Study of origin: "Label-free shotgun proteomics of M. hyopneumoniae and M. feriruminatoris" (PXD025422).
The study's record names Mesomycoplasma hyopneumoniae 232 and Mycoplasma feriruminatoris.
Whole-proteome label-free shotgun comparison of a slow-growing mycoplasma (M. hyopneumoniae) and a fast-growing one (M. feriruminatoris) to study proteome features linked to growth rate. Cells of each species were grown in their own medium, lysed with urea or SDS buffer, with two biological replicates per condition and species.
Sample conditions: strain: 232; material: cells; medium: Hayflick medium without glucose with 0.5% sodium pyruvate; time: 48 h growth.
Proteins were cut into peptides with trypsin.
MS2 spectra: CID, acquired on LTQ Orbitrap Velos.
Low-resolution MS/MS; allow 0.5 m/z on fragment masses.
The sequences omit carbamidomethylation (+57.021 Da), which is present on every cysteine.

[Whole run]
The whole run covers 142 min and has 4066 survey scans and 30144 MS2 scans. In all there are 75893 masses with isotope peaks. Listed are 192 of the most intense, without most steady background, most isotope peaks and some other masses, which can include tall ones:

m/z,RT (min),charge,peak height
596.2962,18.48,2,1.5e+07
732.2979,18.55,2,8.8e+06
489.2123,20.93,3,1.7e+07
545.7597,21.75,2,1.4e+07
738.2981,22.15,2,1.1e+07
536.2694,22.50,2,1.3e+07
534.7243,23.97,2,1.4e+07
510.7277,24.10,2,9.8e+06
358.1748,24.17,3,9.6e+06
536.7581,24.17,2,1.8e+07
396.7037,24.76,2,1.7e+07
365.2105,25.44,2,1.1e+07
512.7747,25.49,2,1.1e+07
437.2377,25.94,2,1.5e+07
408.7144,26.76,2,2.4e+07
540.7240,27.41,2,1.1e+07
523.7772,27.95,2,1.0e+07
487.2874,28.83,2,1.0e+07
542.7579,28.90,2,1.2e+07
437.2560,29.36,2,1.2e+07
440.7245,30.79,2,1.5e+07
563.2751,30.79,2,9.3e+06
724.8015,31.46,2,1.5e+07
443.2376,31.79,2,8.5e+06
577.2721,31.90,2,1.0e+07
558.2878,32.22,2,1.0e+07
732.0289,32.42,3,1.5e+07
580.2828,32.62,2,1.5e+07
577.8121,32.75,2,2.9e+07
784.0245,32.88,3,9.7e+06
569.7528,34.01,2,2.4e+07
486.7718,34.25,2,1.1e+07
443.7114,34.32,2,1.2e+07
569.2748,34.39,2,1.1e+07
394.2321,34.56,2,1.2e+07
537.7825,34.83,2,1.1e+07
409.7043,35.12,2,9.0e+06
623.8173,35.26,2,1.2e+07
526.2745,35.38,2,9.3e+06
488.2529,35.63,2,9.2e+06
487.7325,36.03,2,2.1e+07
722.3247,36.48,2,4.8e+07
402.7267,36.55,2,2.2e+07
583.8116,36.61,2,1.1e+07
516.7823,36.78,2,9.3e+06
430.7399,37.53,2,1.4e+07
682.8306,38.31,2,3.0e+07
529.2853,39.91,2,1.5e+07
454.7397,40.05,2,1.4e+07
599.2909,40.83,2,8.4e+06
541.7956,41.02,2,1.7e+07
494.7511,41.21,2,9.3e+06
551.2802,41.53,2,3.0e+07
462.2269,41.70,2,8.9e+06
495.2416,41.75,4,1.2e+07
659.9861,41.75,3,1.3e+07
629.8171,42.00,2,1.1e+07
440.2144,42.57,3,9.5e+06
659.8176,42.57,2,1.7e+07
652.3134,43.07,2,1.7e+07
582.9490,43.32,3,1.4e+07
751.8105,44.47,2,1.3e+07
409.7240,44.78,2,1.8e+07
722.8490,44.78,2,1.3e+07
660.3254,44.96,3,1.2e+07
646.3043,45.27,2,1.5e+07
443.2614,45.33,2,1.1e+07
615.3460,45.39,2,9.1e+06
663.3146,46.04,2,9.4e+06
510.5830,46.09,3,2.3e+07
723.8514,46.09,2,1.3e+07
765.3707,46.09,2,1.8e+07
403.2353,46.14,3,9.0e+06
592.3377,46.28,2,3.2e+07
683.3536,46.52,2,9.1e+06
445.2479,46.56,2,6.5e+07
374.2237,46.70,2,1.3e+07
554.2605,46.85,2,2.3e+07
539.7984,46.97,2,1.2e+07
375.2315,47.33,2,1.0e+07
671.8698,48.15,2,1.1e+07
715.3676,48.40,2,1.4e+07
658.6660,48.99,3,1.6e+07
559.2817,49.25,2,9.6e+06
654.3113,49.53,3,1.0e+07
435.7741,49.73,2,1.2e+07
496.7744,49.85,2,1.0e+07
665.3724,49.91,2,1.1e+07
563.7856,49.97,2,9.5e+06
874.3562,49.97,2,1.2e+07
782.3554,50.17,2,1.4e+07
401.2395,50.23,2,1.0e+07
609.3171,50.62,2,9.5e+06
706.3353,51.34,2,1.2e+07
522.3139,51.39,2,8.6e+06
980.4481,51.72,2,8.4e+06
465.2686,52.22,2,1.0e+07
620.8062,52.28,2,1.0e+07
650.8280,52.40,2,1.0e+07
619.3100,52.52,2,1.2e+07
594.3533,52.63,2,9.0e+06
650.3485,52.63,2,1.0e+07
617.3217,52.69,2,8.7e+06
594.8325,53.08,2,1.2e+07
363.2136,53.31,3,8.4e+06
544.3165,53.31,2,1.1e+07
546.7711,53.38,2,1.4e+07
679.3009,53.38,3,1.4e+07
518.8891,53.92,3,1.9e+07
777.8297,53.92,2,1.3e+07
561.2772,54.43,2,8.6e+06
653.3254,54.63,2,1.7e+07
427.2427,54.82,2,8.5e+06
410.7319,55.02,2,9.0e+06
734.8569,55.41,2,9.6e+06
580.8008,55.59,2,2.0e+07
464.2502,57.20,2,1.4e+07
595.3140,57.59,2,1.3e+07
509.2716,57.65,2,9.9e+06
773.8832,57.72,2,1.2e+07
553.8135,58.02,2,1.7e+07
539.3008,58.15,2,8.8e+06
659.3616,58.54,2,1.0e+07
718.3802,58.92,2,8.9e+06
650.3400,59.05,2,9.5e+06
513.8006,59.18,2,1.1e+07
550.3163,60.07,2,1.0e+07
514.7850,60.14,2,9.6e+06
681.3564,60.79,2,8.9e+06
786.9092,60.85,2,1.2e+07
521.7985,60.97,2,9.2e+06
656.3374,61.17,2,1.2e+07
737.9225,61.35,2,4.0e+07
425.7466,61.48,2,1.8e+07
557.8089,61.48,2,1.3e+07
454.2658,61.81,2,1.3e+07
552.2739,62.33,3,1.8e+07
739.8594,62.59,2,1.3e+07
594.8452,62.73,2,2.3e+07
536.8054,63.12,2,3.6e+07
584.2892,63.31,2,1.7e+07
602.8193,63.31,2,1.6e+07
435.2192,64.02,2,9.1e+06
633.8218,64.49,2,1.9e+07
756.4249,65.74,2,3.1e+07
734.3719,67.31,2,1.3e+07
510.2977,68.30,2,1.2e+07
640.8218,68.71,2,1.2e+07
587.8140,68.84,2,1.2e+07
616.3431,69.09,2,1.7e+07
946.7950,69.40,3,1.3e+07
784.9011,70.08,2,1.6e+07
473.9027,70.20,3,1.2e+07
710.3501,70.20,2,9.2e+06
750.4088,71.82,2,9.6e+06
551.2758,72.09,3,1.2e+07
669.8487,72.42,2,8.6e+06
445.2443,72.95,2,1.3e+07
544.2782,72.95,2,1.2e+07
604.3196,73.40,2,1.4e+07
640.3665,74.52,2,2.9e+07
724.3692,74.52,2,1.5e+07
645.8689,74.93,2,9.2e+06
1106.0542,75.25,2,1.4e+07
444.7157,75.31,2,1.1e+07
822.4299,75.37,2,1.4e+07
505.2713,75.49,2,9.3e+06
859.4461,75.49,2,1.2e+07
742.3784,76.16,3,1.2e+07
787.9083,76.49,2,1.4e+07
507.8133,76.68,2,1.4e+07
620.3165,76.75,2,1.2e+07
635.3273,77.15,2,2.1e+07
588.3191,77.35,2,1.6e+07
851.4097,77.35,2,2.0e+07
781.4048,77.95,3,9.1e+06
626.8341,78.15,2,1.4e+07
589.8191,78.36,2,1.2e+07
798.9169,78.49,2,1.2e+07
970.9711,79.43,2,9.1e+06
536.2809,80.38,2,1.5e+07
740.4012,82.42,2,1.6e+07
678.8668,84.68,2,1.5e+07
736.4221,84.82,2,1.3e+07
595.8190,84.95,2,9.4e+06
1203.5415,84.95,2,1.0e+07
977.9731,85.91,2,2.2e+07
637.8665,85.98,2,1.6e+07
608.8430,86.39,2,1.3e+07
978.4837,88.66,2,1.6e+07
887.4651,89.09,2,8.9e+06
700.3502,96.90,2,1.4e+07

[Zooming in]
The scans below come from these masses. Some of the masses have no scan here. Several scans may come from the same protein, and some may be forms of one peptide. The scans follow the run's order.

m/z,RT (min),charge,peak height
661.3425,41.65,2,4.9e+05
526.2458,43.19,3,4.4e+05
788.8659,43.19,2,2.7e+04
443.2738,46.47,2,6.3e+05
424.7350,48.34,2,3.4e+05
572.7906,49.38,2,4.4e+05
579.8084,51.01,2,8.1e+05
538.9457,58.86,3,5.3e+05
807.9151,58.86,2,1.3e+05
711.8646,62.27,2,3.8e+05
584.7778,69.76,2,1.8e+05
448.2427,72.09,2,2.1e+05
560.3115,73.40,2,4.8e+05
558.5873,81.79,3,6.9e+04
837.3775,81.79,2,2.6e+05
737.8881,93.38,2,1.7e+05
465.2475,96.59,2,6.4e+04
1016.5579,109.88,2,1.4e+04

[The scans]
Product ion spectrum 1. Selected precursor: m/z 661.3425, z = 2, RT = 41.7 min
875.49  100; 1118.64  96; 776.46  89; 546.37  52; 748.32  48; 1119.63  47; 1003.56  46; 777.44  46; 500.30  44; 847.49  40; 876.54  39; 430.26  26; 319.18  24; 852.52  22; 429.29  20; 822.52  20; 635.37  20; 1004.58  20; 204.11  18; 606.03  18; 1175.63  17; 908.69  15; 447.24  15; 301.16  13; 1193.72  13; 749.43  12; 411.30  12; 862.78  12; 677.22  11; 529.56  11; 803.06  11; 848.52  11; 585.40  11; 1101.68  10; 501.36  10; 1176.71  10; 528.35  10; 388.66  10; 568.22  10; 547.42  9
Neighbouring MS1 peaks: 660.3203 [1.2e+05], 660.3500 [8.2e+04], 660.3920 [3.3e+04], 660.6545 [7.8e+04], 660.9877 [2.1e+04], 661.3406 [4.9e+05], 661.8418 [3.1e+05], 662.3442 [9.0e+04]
Peaks accounted for:
mz,ion
204.11,y2
301.16,y3-H2O
319.18,y3
429.29,y4-H2O
430.26,y4-NH3
447.24,y4
500.30,b4
501.36,b4 isotope
528.35,y5-H2O
546.37,y5
547.42,y5 isotope
635.37,a5
776.46,b6
777.44,b6 isotope
822.52,y7
875.49,b7
876.54,b7 isotope
1003.56,b8
1004.58,b8 isotope
1118.64,b9
1119.63,b9 isotope
1175.63,b10
1176.71,b10 isotope
Top candidate: RDVEYIVQDGK, 0.99
Protein: Protein translocase subunit SecA (secA, Q601A7, Mesomycoplasma hyopneumoniae)

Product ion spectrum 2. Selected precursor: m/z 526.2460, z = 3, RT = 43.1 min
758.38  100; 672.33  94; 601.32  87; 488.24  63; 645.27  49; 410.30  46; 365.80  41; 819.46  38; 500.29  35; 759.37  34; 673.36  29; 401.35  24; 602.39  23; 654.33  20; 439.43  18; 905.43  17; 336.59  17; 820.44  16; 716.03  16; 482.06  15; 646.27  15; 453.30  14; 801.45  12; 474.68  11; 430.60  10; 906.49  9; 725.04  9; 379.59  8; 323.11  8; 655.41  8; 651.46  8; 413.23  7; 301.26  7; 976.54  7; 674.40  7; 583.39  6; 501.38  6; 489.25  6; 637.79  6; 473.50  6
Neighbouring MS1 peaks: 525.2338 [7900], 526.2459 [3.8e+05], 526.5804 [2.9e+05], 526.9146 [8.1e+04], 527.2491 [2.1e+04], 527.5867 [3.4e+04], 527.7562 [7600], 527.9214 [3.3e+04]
Peaks accounted for:
mz,ion
301.26,y5^2
323.11,b5^2
336.59,y6^2
379.59,b6^2
401.35,b3 or y7-H2O^2
410.30,y7^2
413.23,y3
453.30,b7^2
488.24,y12^3 or a4
500.29,y4
501.38,y4 isotope
601.32,y5
602.39,y5 isotope
645.27,b5
646.27,b5 isotope
651.46,b11^2
654.33,y6-H2O
655.41,y6-H2O isotope
672.33,y6
673.36,y6 isotope
716.03,b12^2
758.38,b6
759.37,b6 isotope
801.45,y7-H2O
819.46,y7
820.44,y7 isotope
905.43,b7
906.49,b7 isotope
976.54,b8
Top candidate: DERDEIFATSHEK, 0.99
Protein: Protein translocase subunit SecA (secA, Q601A7, Mesomycoplasma hyopneumoniae)

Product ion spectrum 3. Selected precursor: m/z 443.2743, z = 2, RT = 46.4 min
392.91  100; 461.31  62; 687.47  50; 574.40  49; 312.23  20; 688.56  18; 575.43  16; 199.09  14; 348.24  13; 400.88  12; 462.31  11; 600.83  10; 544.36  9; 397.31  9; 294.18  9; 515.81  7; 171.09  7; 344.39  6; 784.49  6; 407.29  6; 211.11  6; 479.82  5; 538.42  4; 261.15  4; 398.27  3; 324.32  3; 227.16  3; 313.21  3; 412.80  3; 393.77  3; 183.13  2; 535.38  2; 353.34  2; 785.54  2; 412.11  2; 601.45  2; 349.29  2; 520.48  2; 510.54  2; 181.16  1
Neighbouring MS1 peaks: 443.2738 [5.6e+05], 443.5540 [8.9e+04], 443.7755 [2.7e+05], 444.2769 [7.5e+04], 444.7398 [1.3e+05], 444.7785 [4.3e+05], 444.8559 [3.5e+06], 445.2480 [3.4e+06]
Peaks accounted for:
mz,ion
171.09,a2
181.16,b2-H2O
199.09,b2
261.15,y3
294.18,b3-H2O
312.23,b3
344.39,y7^2
348.24,y4
392.91,y8^2
397.31,a4
407.29,b4-H2O
461.31,y5
462.31,y5 isotope
538.42,b5
574.40,y6
575.43,y6 isotope
687.47,y7
688.56,y7 isotope
784.49,y8
785.54,y8 isotope
Top candidate: TPLIISGGK, 0.99
Protein: Protein translocase subunit SecA (secA, Q601A7, Mesomycoplasma hyopneumoniae)

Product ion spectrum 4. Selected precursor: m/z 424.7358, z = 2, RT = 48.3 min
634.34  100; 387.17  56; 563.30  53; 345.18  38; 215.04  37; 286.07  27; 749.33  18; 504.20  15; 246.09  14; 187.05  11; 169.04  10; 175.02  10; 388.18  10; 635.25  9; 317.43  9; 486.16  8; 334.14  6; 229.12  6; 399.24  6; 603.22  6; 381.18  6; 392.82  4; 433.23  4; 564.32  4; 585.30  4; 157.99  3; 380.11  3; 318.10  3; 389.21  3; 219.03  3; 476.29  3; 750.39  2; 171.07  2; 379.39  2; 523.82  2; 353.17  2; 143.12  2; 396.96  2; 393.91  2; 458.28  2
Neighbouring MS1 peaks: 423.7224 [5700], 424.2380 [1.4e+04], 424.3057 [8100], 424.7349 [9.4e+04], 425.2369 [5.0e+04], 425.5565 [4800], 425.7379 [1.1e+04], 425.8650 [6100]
Peaks accounted for:
mz,ion
157.99,y1-NH3
175.02,y1
187.05,a2
215.04,b2
229.12,y2-NH3
246.09,y2
286.07,b3
345.18,y3
399.24,y4-NH3
433.23,b4
486.16,b5-H2O
504.20,b5
563.30,y5
564.32,y5 isotope
585.30,b6-H2O
603.22,b6
634.34,y6
635.25,y6 isotope
749.33,y7
750.39,y7 isotope
Top candidate: VDAFAVAR, 0.99
Protein: Protein translocase subunit SecA (secA, Q601A7, Mesomycoplasma hyopneumoniae)

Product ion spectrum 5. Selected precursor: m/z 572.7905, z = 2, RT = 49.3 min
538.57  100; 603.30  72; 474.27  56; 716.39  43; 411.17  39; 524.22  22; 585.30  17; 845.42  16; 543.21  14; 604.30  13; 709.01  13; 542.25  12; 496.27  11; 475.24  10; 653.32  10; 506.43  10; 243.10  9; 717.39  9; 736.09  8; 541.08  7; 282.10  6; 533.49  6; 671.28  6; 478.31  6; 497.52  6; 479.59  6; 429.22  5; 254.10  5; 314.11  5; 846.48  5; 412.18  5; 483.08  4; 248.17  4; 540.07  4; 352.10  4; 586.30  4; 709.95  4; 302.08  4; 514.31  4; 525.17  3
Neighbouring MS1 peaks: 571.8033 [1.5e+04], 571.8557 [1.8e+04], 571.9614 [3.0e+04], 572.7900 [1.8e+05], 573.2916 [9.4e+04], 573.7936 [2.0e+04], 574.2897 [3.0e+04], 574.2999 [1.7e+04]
Peaks accounted for:
mz,ion
248.17,y2
282.10,b3-H2O
302.08,y5^2
411.17,b4-H2O
429.22,b4
474.27,y4
475.24,y4 isotope
514.31,a5
524.22,b5-H2O
525.17,b5-H2O isotope
542.25,b5
585.30,y5-H2O
603.30,y5
604.30,y5 isotope
653.32,b6-H2O
671.28,b6
716.39,y6
717.39,y6 isotope
845.42,y7
846.48,y7 isotope
Top candidate: EGLEIEPETK, 0.99
Protein: Protein translocase subunit SecA (secA, Q601A7, Mesomycoplasma hyopneumoniae)

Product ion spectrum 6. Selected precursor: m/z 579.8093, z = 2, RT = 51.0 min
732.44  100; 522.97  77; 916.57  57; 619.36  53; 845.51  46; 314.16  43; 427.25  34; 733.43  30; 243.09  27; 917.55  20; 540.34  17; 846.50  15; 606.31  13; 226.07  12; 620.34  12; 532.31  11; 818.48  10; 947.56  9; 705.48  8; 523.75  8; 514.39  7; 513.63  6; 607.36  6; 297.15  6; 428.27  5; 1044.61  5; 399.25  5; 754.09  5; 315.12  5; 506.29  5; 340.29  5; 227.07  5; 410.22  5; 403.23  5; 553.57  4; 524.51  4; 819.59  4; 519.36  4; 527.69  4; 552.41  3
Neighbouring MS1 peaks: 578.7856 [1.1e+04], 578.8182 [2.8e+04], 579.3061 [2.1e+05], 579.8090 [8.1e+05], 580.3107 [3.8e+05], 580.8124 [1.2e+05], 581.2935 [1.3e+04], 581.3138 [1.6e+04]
Peaks accounted for:
mz,ion
226.07,b2-NH3
243.09,b2
297.15,b3-NH3
314.16,b3
399.25,a4
403.23,y3
410.22,b4-NH3
427.25,b4
428.27,b4 isotope
522.97,y9^2
532.31,y4
540.34,b5
619.36,y5
620.34,y5 isotope
732.44,y6
733.43,y6 isotope
845.51,y7
846.50,y7 isotope
916.57,y8
917.55,y8 isotope
1044.61,y9
Top candidate: NQAIISEVER, 0.99
Protein: Protein translocase subunit SecA (secA, Q601A7, Mesomycoplasma hyopneumoniae)

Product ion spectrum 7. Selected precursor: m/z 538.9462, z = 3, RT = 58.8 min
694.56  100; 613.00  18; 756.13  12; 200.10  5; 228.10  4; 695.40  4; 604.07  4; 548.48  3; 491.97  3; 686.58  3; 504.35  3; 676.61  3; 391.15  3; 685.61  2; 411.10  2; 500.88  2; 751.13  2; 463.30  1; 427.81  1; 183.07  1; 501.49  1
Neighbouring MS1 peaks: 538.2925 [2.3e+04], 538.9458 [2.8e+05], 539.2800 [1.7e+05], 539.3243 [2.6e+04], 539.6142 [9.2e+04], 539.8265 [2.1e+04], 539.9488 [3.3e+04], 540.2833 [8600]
Peaks accounted for:
mz,ion
200.10,a2
228.10,b2
391.15,b3
411.10,y3
491.97,y8^2
548.48,y9^2
613.00,y10^2
694.56,y11^2
Top candidate: NLYEIQNSEIVHR, 0.99
Protein: Protein translocase subunit SecA (secA, Q601A7, Mesomycoplasma hyopneumoniae)

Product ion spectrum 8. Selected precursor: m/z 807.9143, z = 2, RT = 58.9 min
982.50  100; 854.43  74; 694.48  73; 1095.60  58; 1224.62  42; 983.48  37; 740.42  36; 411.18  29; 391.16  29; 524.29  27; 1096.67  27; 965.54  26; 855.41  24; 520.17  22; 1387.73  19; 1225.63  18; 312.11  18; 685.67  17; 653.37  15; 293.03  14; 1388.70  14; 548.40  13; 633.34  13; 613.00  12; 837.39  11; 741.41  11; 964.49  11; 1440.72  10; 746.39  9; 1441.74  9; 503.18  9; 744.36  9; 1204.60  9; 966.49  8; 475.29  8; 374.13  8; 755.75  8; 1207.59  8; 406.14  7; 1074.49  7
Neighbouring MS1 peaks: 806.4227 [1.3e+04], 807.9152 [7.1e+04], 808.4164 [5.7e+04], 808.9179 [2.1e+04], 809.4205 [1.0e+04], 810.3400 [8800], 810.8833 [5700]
Same neutral mass as scan 7, at another charge and at about the same time. Recurring here: scan 7's b3, y3, y9^2, y10^2 and y11^2.
Peaks accounted for:
mz,ion
312.11,y2
374.13,b3-NH3
391.16,b3
411.18,y3
503.18,b4-NH3
520.17,b4
524.29,y4
548.40,y9^2
613.00,y10^2
633.34,b5
653.37,y5
694.48,y11^2
740.42,y6
741.41,y6 isotope
744.36,b6-NH3
837.39,y7-NH3
854.43,y7
855.41,y7 isotope
964.49,y8-H2O
965.54,y8-NH3
966.49,y8-NH3 isotope
982.50,y8
983.48,y8 isotope
1074.49,b9-NH3
1095.60,y9
1096.67,y9 isotope
1204.60,b10
1207.59,y10-NH3
1224.62,y10
1225.63,y10 isotope
1387.73,y11
1388.70,y11 isotope
1440.72,b12
1441.74,b12 isotope
Top candidate: NLYEIQNSEIVHR, 0.99
Protein: Protein translocase subunit SecA (secA, Q601A7, Mesomycoplasma hyopneumoniae)

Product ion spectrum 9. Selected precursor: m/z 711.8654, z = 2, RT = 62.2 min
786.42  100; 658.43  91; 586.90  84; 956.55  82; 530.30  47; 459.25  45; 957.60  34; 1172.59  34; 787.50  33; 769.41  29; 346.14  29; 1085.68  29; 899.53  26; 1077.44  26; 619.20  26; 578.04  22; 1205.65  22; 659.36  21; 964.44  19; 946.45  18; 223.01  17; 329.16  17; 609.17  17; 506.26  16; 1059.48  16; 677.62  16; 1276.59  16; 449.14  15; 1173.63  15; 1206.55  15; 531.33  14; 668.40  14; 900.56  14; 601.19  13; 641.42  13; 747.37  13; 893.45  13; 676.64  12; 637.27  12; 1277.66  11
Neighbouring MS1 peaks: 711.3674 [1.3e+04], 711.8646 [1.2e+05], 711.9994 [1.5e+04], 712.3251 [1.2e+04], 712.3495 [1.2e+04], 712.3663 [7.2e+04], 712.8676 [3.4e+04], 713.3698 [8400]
Peaks accounted for:
mz,ion
223.01,a2
329.16,y3-NH3
346.14,y3
449.14,b4-H2O
459.25,y4
506.26,b5-H2O
530.30,y5
531.33,y5 isotope
578.04,y11-H2O^2
586.90,y11^2
619.20,b6-H2O
637.27,b6
641.42,y6-NH3
658.43,y6
659.36,y6 isotope
668.40,y12^2
747.37,b7-H2O
769.41,y7-NH3
786.42,y7
787.50,y7 isotope
893.45,b8
899.53,y8
900.56,y8 isotope
946.45,b9-H2O
956.55,y9
957.60,y9 isotope
964.44,b9
1059.48,b10-H2O
1077.44,b10
1085.68,y10
1172.59,y11
1173.63,y11 isotope
1205.65,b11
1206.55,b11 isotope
1276.59,b12
1277.66,b12 isotope
Top candidate: SYSEGLQQALQAK, 0.99
Protein: Protein translocase subunit SecA (secA, Q601A7, Mesomycoplasma hyopneumoniae)

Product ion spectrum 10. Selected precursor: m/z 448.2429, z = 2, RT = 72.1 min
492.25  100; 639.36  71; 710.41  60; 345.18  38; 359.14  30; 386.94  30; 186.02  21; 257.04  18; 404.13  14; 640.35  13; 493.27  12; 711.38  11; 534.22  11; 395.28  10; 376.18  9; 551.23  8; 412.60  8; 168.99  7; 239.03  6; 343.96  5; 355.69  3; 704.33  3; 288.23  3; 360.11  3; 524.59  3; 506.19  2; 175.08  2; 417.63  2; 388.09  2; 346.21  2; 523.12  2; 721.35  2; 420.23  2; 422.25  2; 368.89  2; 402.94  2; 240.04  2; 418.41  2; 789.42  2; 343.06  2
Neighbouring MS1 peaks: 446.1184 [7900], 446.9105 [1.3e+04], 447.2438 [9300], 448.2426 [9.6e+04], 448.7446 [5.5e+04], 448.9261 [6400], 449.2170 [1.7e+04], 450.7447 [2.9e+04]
Peaks accounted for:
mz,ion
168.99,b2-NH3
175.08,y1
186.02,b2
239.03,b3-H2O
257.04,b3
288.23,y2
345.18,y3
355.69,y6^2
376.18,a4
404.13,b4
412.60,y7^2
492.25,y4
493.27,y4 isotope
534.22,b5-NH3
551.23,b5
639.36,y5
640.35,y5 isotope
704.33,b7-NH3
710.41,y6
711.38,y6 isotope
721.35,b7
Top candidate: ANAFFGLR, 0.99
Protein: Protein translocase subunit SecA (secA, Q601A7, Mesomycoplasma hyopneumoniae)

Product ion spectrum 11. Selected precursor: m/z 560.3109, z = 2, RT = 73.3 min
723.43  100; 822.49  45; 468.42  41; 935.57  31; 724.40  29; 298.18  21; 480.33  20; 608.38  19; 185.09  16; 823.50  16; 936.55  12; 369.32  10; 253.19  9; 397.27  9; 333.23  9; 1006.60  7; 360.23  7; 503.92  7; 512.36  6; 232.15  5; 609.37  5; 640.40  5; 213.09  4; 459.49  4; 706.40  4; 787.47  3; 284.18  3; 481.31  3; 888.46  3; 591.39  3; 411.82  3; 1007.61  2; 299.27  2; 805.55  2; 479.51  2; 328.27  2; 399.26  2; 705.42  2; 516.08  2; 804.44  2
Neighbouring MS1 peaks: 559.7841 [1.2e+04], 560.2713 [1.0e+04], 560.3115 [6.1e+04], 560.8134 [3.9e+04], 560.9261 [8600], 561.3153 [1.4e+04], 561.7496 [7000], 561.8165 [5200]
Peaks accounted for:
mz,ion
185.09,b2
232.15,y2
298.18,b3
333.23,y3
369.32,a4
397.27,b4
411.82,y7^2
468.42,y8^2
480.33,y4
481.31,y4 isotope
503.92,y9^2
512.36,b5
591.39,y5-NH3
608.38,y5
609.37,y5 isotope
640.40,b6
705.42,y6-H2O
706.40,y6-NH3
723.43,y6
724.40,y6 isotope
787.47,b7
804.44,y7-H2O
805.55,y7-NH3
822.49,y7
823.50,y7 isotope
888.46,b8
935.57,y8
936.55,y8 isotope
1006.60,y9
1007.61,y9 isotope
Top candidate: IALVDQFTGR, 0.99
Protein: Protein translocase subunit SecA (secA, Q601A7, Mesomycoplasma hyopneumoniae)

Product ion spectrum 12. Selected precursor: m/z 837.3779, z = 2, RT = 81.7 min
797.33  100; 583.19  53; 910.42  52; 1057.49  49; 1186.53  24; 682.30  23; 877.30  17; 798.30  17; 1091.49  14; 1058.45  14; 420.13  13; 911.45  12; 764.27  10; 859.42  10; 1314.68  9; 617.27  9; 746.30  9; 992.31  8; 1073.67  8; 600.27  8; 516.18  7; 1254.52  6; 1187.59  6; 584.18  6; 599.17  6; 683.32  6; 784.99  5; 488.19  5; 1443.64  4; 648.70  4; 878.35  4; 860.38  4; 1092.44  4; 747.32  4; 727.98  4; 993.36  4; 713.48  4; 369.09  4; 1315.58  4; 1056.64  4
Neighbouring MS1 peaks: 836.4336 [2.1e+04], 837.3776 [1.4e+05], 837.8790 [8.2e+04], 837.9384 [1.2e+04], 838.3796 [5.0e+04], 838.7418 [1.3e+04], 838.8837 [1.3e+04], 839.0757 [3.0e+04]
Peaks accounted for:
mz,ion
420.13,y3
488.19,b4
583.19,y4
584.18,y4 isotope
599.17,b5-H2O
600.27,b5-NH3
617.27,b5
682.30,y5
683.32,y5 isotope
713.48,y11-H2O^2
746.30,b6-H2O
764.27,b6
797.33,y6
798.30,y6 isotope
859.42,b7-H2O
877.30,b7
878.35,b7 isotope
910.42,y7
911.45,y7 isotope
992.31,b8
993.36,b8 isotope
1057.49,y8
1058.45,y8 isotope
1091.49,b9
1092.44,b9 isotope
1186.53,y9
1187.59,y9 isotope
1254.52,b10
1314.68,y10
1315.58,y10 isotope
1443.64,y11
Top candidate: TEEQEFIDVYNMR, 0.99
Protein: Protein translocase subunit SecA (secA, Q601A7, Mesomycoplasma hyopneumoniae)

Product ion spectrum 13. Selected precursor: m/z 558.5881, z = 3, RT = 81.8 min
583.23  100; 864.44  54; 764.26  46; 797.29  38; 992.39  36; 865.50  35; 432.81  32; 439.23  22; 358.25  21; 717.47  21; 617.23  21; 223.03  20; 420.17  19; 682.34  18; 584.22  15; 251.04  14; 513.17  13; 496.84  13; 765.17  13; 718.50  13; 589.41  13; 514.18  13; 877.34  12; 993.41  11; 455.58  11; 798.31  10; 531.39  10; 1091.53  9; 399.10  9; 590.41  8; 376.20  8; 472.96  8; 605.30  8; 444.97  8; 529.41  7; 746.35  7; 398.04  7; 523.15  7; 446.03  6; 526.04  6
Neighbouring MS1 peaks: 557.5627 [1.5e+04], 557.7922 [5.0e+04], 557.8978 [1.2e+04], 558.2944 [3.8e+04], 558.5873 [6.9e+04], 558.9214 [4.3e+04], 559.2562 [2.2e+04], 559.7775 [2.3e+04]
Same neutral mass as scan 12, at another charge and at about the same time. Recurring here: scan 12's b6, b7, b8, b9, y3, y4, y5 and y6.
Peaks accounted for:
mz,ion
399.10,y6^2
420.17,y3
439.23,b7^2
455.58,y7^2
496.84,b8^2
529.41,y8^2
583.23,y4
584.22,y4 isotope
617.23,b5
682.34,y5
746.35,b6-H2O
764.26,b6
765.17,b6 isotope
797.29,y6
798.31,y6 isotope
877.34,b7
992.39,b8
993.41,b8 isotope
1091.53,b9
Top candidate: TEEQEFIDVYNMR, 0.99
Protein: Protein translocase subunit SecA (secA, Q601A7, Mesomycoplasma hyopneumoniae)

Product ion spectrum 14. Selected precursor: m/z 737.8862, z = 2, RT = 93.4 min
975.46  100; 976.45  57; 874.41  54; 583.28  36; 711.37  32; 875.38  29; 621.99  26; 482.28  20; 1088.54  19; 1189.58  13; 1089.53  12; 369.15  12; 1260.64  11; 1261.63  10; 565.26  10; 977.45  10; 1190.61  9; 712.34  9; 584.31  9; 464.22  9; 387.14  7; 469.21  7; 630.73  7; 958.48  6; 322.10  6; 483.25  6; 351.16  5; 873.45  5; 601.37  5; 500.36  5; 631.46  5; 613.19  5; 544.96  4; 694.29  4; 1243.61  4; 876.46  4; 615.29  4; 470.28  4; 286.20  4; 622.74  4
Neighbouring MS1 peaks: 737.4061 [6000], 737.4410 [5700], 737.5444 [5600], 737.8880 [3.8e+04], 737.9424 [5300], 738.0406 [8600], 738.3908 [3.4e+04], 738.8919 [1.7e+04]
Peaks accounted for:
mz,ion
286.20,b3
322.10,y2
369.15,b4-H2O
387.14,b4
469.21,y3
482.28,b5-H2O
500.36,b5
544.96,y8^2
565.26,y4-H2O
583.28,y4
584.31,y4 isotope
601.37,b6
621.99,y10-H2O^2
630.73,y10^2
694.29,y5-NH3
711.37,y5
712.34,y5 isotope
874.41,y6
875.38,y6 isotope
958.48,y7-NH3
975.46,y7
976.45,y7 isotope
1088.54,y8
1089.53,y8 isotope
1189.58,y9
1190.61,y9 isotope
1243.61,y10-NH3
1260.64,y10
1261.63,y10 isotope
Top candidate: TLATITYQNFFR, 0.99
Protein: Protein translocase subunit SecA (secA, Q601A7, Mesomycoplasma hyopneumoniae)

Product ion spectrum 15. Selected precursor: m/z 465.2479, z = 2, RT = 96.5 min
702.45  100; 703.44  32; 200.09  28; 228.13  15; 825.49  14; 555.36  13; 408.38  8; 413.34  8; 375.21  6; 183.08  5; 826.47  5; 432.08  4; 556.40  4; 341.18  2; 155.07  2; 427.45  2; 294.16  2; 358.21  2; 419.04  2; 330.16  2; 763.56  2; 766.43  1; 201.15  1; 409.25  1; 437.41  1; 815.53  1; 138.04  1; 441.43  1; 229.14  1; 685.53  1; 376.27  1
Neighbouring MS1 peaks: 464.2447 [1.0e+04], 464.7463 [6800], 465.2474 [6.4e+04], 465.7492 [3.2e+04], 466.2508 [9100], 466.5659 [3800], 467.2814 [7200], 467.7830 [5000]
Peaks accounted for:
mz,ion
200.09,a2
228.13,b2
294.16,y2
358.21,b3-NH3
375.21,b3
376.27,b3 isotope
408.38,y6^2
555.36,y4
556.40,y4 isotope
702.45,y5
703.44,y5 isotope
Top candidate: NLFNFFK, 0.99
Protein: Protein translocase subunit SecA (secA, Q601A7, Mesomycoplasma hyopneumoniae)

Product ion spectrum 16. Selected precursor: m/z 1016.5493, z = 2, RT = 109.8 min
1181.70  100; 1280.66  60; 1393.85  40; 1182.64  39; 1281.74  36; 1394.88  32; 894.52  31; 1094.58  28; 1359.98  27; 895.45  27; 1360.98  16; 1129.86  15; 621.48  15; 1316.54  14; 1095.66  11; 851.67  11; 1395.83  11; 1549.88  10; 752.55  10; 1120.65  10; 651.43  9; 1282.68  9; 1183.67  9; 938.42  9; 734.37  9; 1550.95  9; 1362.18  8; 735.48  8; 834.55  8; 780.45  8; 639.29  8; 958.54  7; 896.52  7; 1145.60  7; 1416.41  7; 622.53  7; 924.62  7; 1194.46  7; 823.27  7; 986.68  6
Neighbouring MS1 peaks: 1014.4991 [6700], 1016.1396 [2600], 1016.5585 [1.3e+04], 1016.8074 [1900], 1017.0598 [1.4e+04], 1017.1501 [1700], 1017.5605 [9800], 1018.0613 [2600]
Peaks accounted for:
mz,ion
621.48,b7-H2O
651.43,y5
752.55,b8
780.45,y6
834.55,b9-NH3
851.67,b9
894.52,y7
924.62,y17^2
1094.58,y9
1095.66,y9 isotope
1120.65,b12-H2O
1181.70,y10
1182.64,y10 isotope
1280.66,y11
1281.74,y11 isotope
1393.85,y12
1394.88,y12 isotope
1549.88,y14
1550.95,y14 isotope
Top candidate: ALLGQGVIVSTVNEYLAER, 0.90
Protein: Protein translocase subunit SecA (secA, Q601A7, Mesomycoplasma hyopneumoniae)

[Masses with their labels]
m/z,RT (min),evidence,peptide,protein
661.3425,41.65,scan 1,RDVEYIVQDGK,secA
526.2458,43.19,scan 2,DERDEIFATSHEK,secA
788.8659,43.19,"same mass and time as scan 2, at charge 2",DERDEIFATSHEK,secA
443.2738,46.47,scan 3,TPLIISGGK,secA
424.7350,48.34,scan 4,VDAFAVAR,secA
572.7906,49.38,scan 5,EGLEIEPETK,secA
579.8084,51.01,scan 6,NQAIISEVER,secA
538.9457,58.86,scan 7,NLYEIQNSEIVHR,secA
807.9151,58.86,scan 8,NLYEIQNSEIVHR,secA
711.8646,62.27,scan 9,SYSEGLQQALQAK,secA
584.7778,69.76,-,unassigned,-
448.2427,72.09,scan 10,ANAFFGLR,secA
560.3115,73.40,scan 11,IALVDQFTGR,secA
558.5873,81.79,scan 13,TEEQEFIDVYNMR,secA
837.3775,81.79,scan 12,TEEQEFIDVYNMR,secA
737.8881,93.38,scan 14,TLATITYQNFFR,secA
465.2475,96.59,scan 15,NLFNFFK,secA
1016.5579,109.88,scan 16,ALLGQGVIVSTVNEYLAER,secA

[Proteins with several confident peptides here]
- Scans 1, 2, 3, 4, 5, 6, 7, 8, 9, 10, 11, 12, 13, 14, 15 and 16: 14 peptides of Protein translocase subunit SecA (secA, Q601A7, Mesomycoplasma hyopneumoniae). These scans cover residues 3-9, 61-68, 116-134, 217-225, 266-286, 299-319, 325-359, 373-385 and 399-421 of its 983 residues.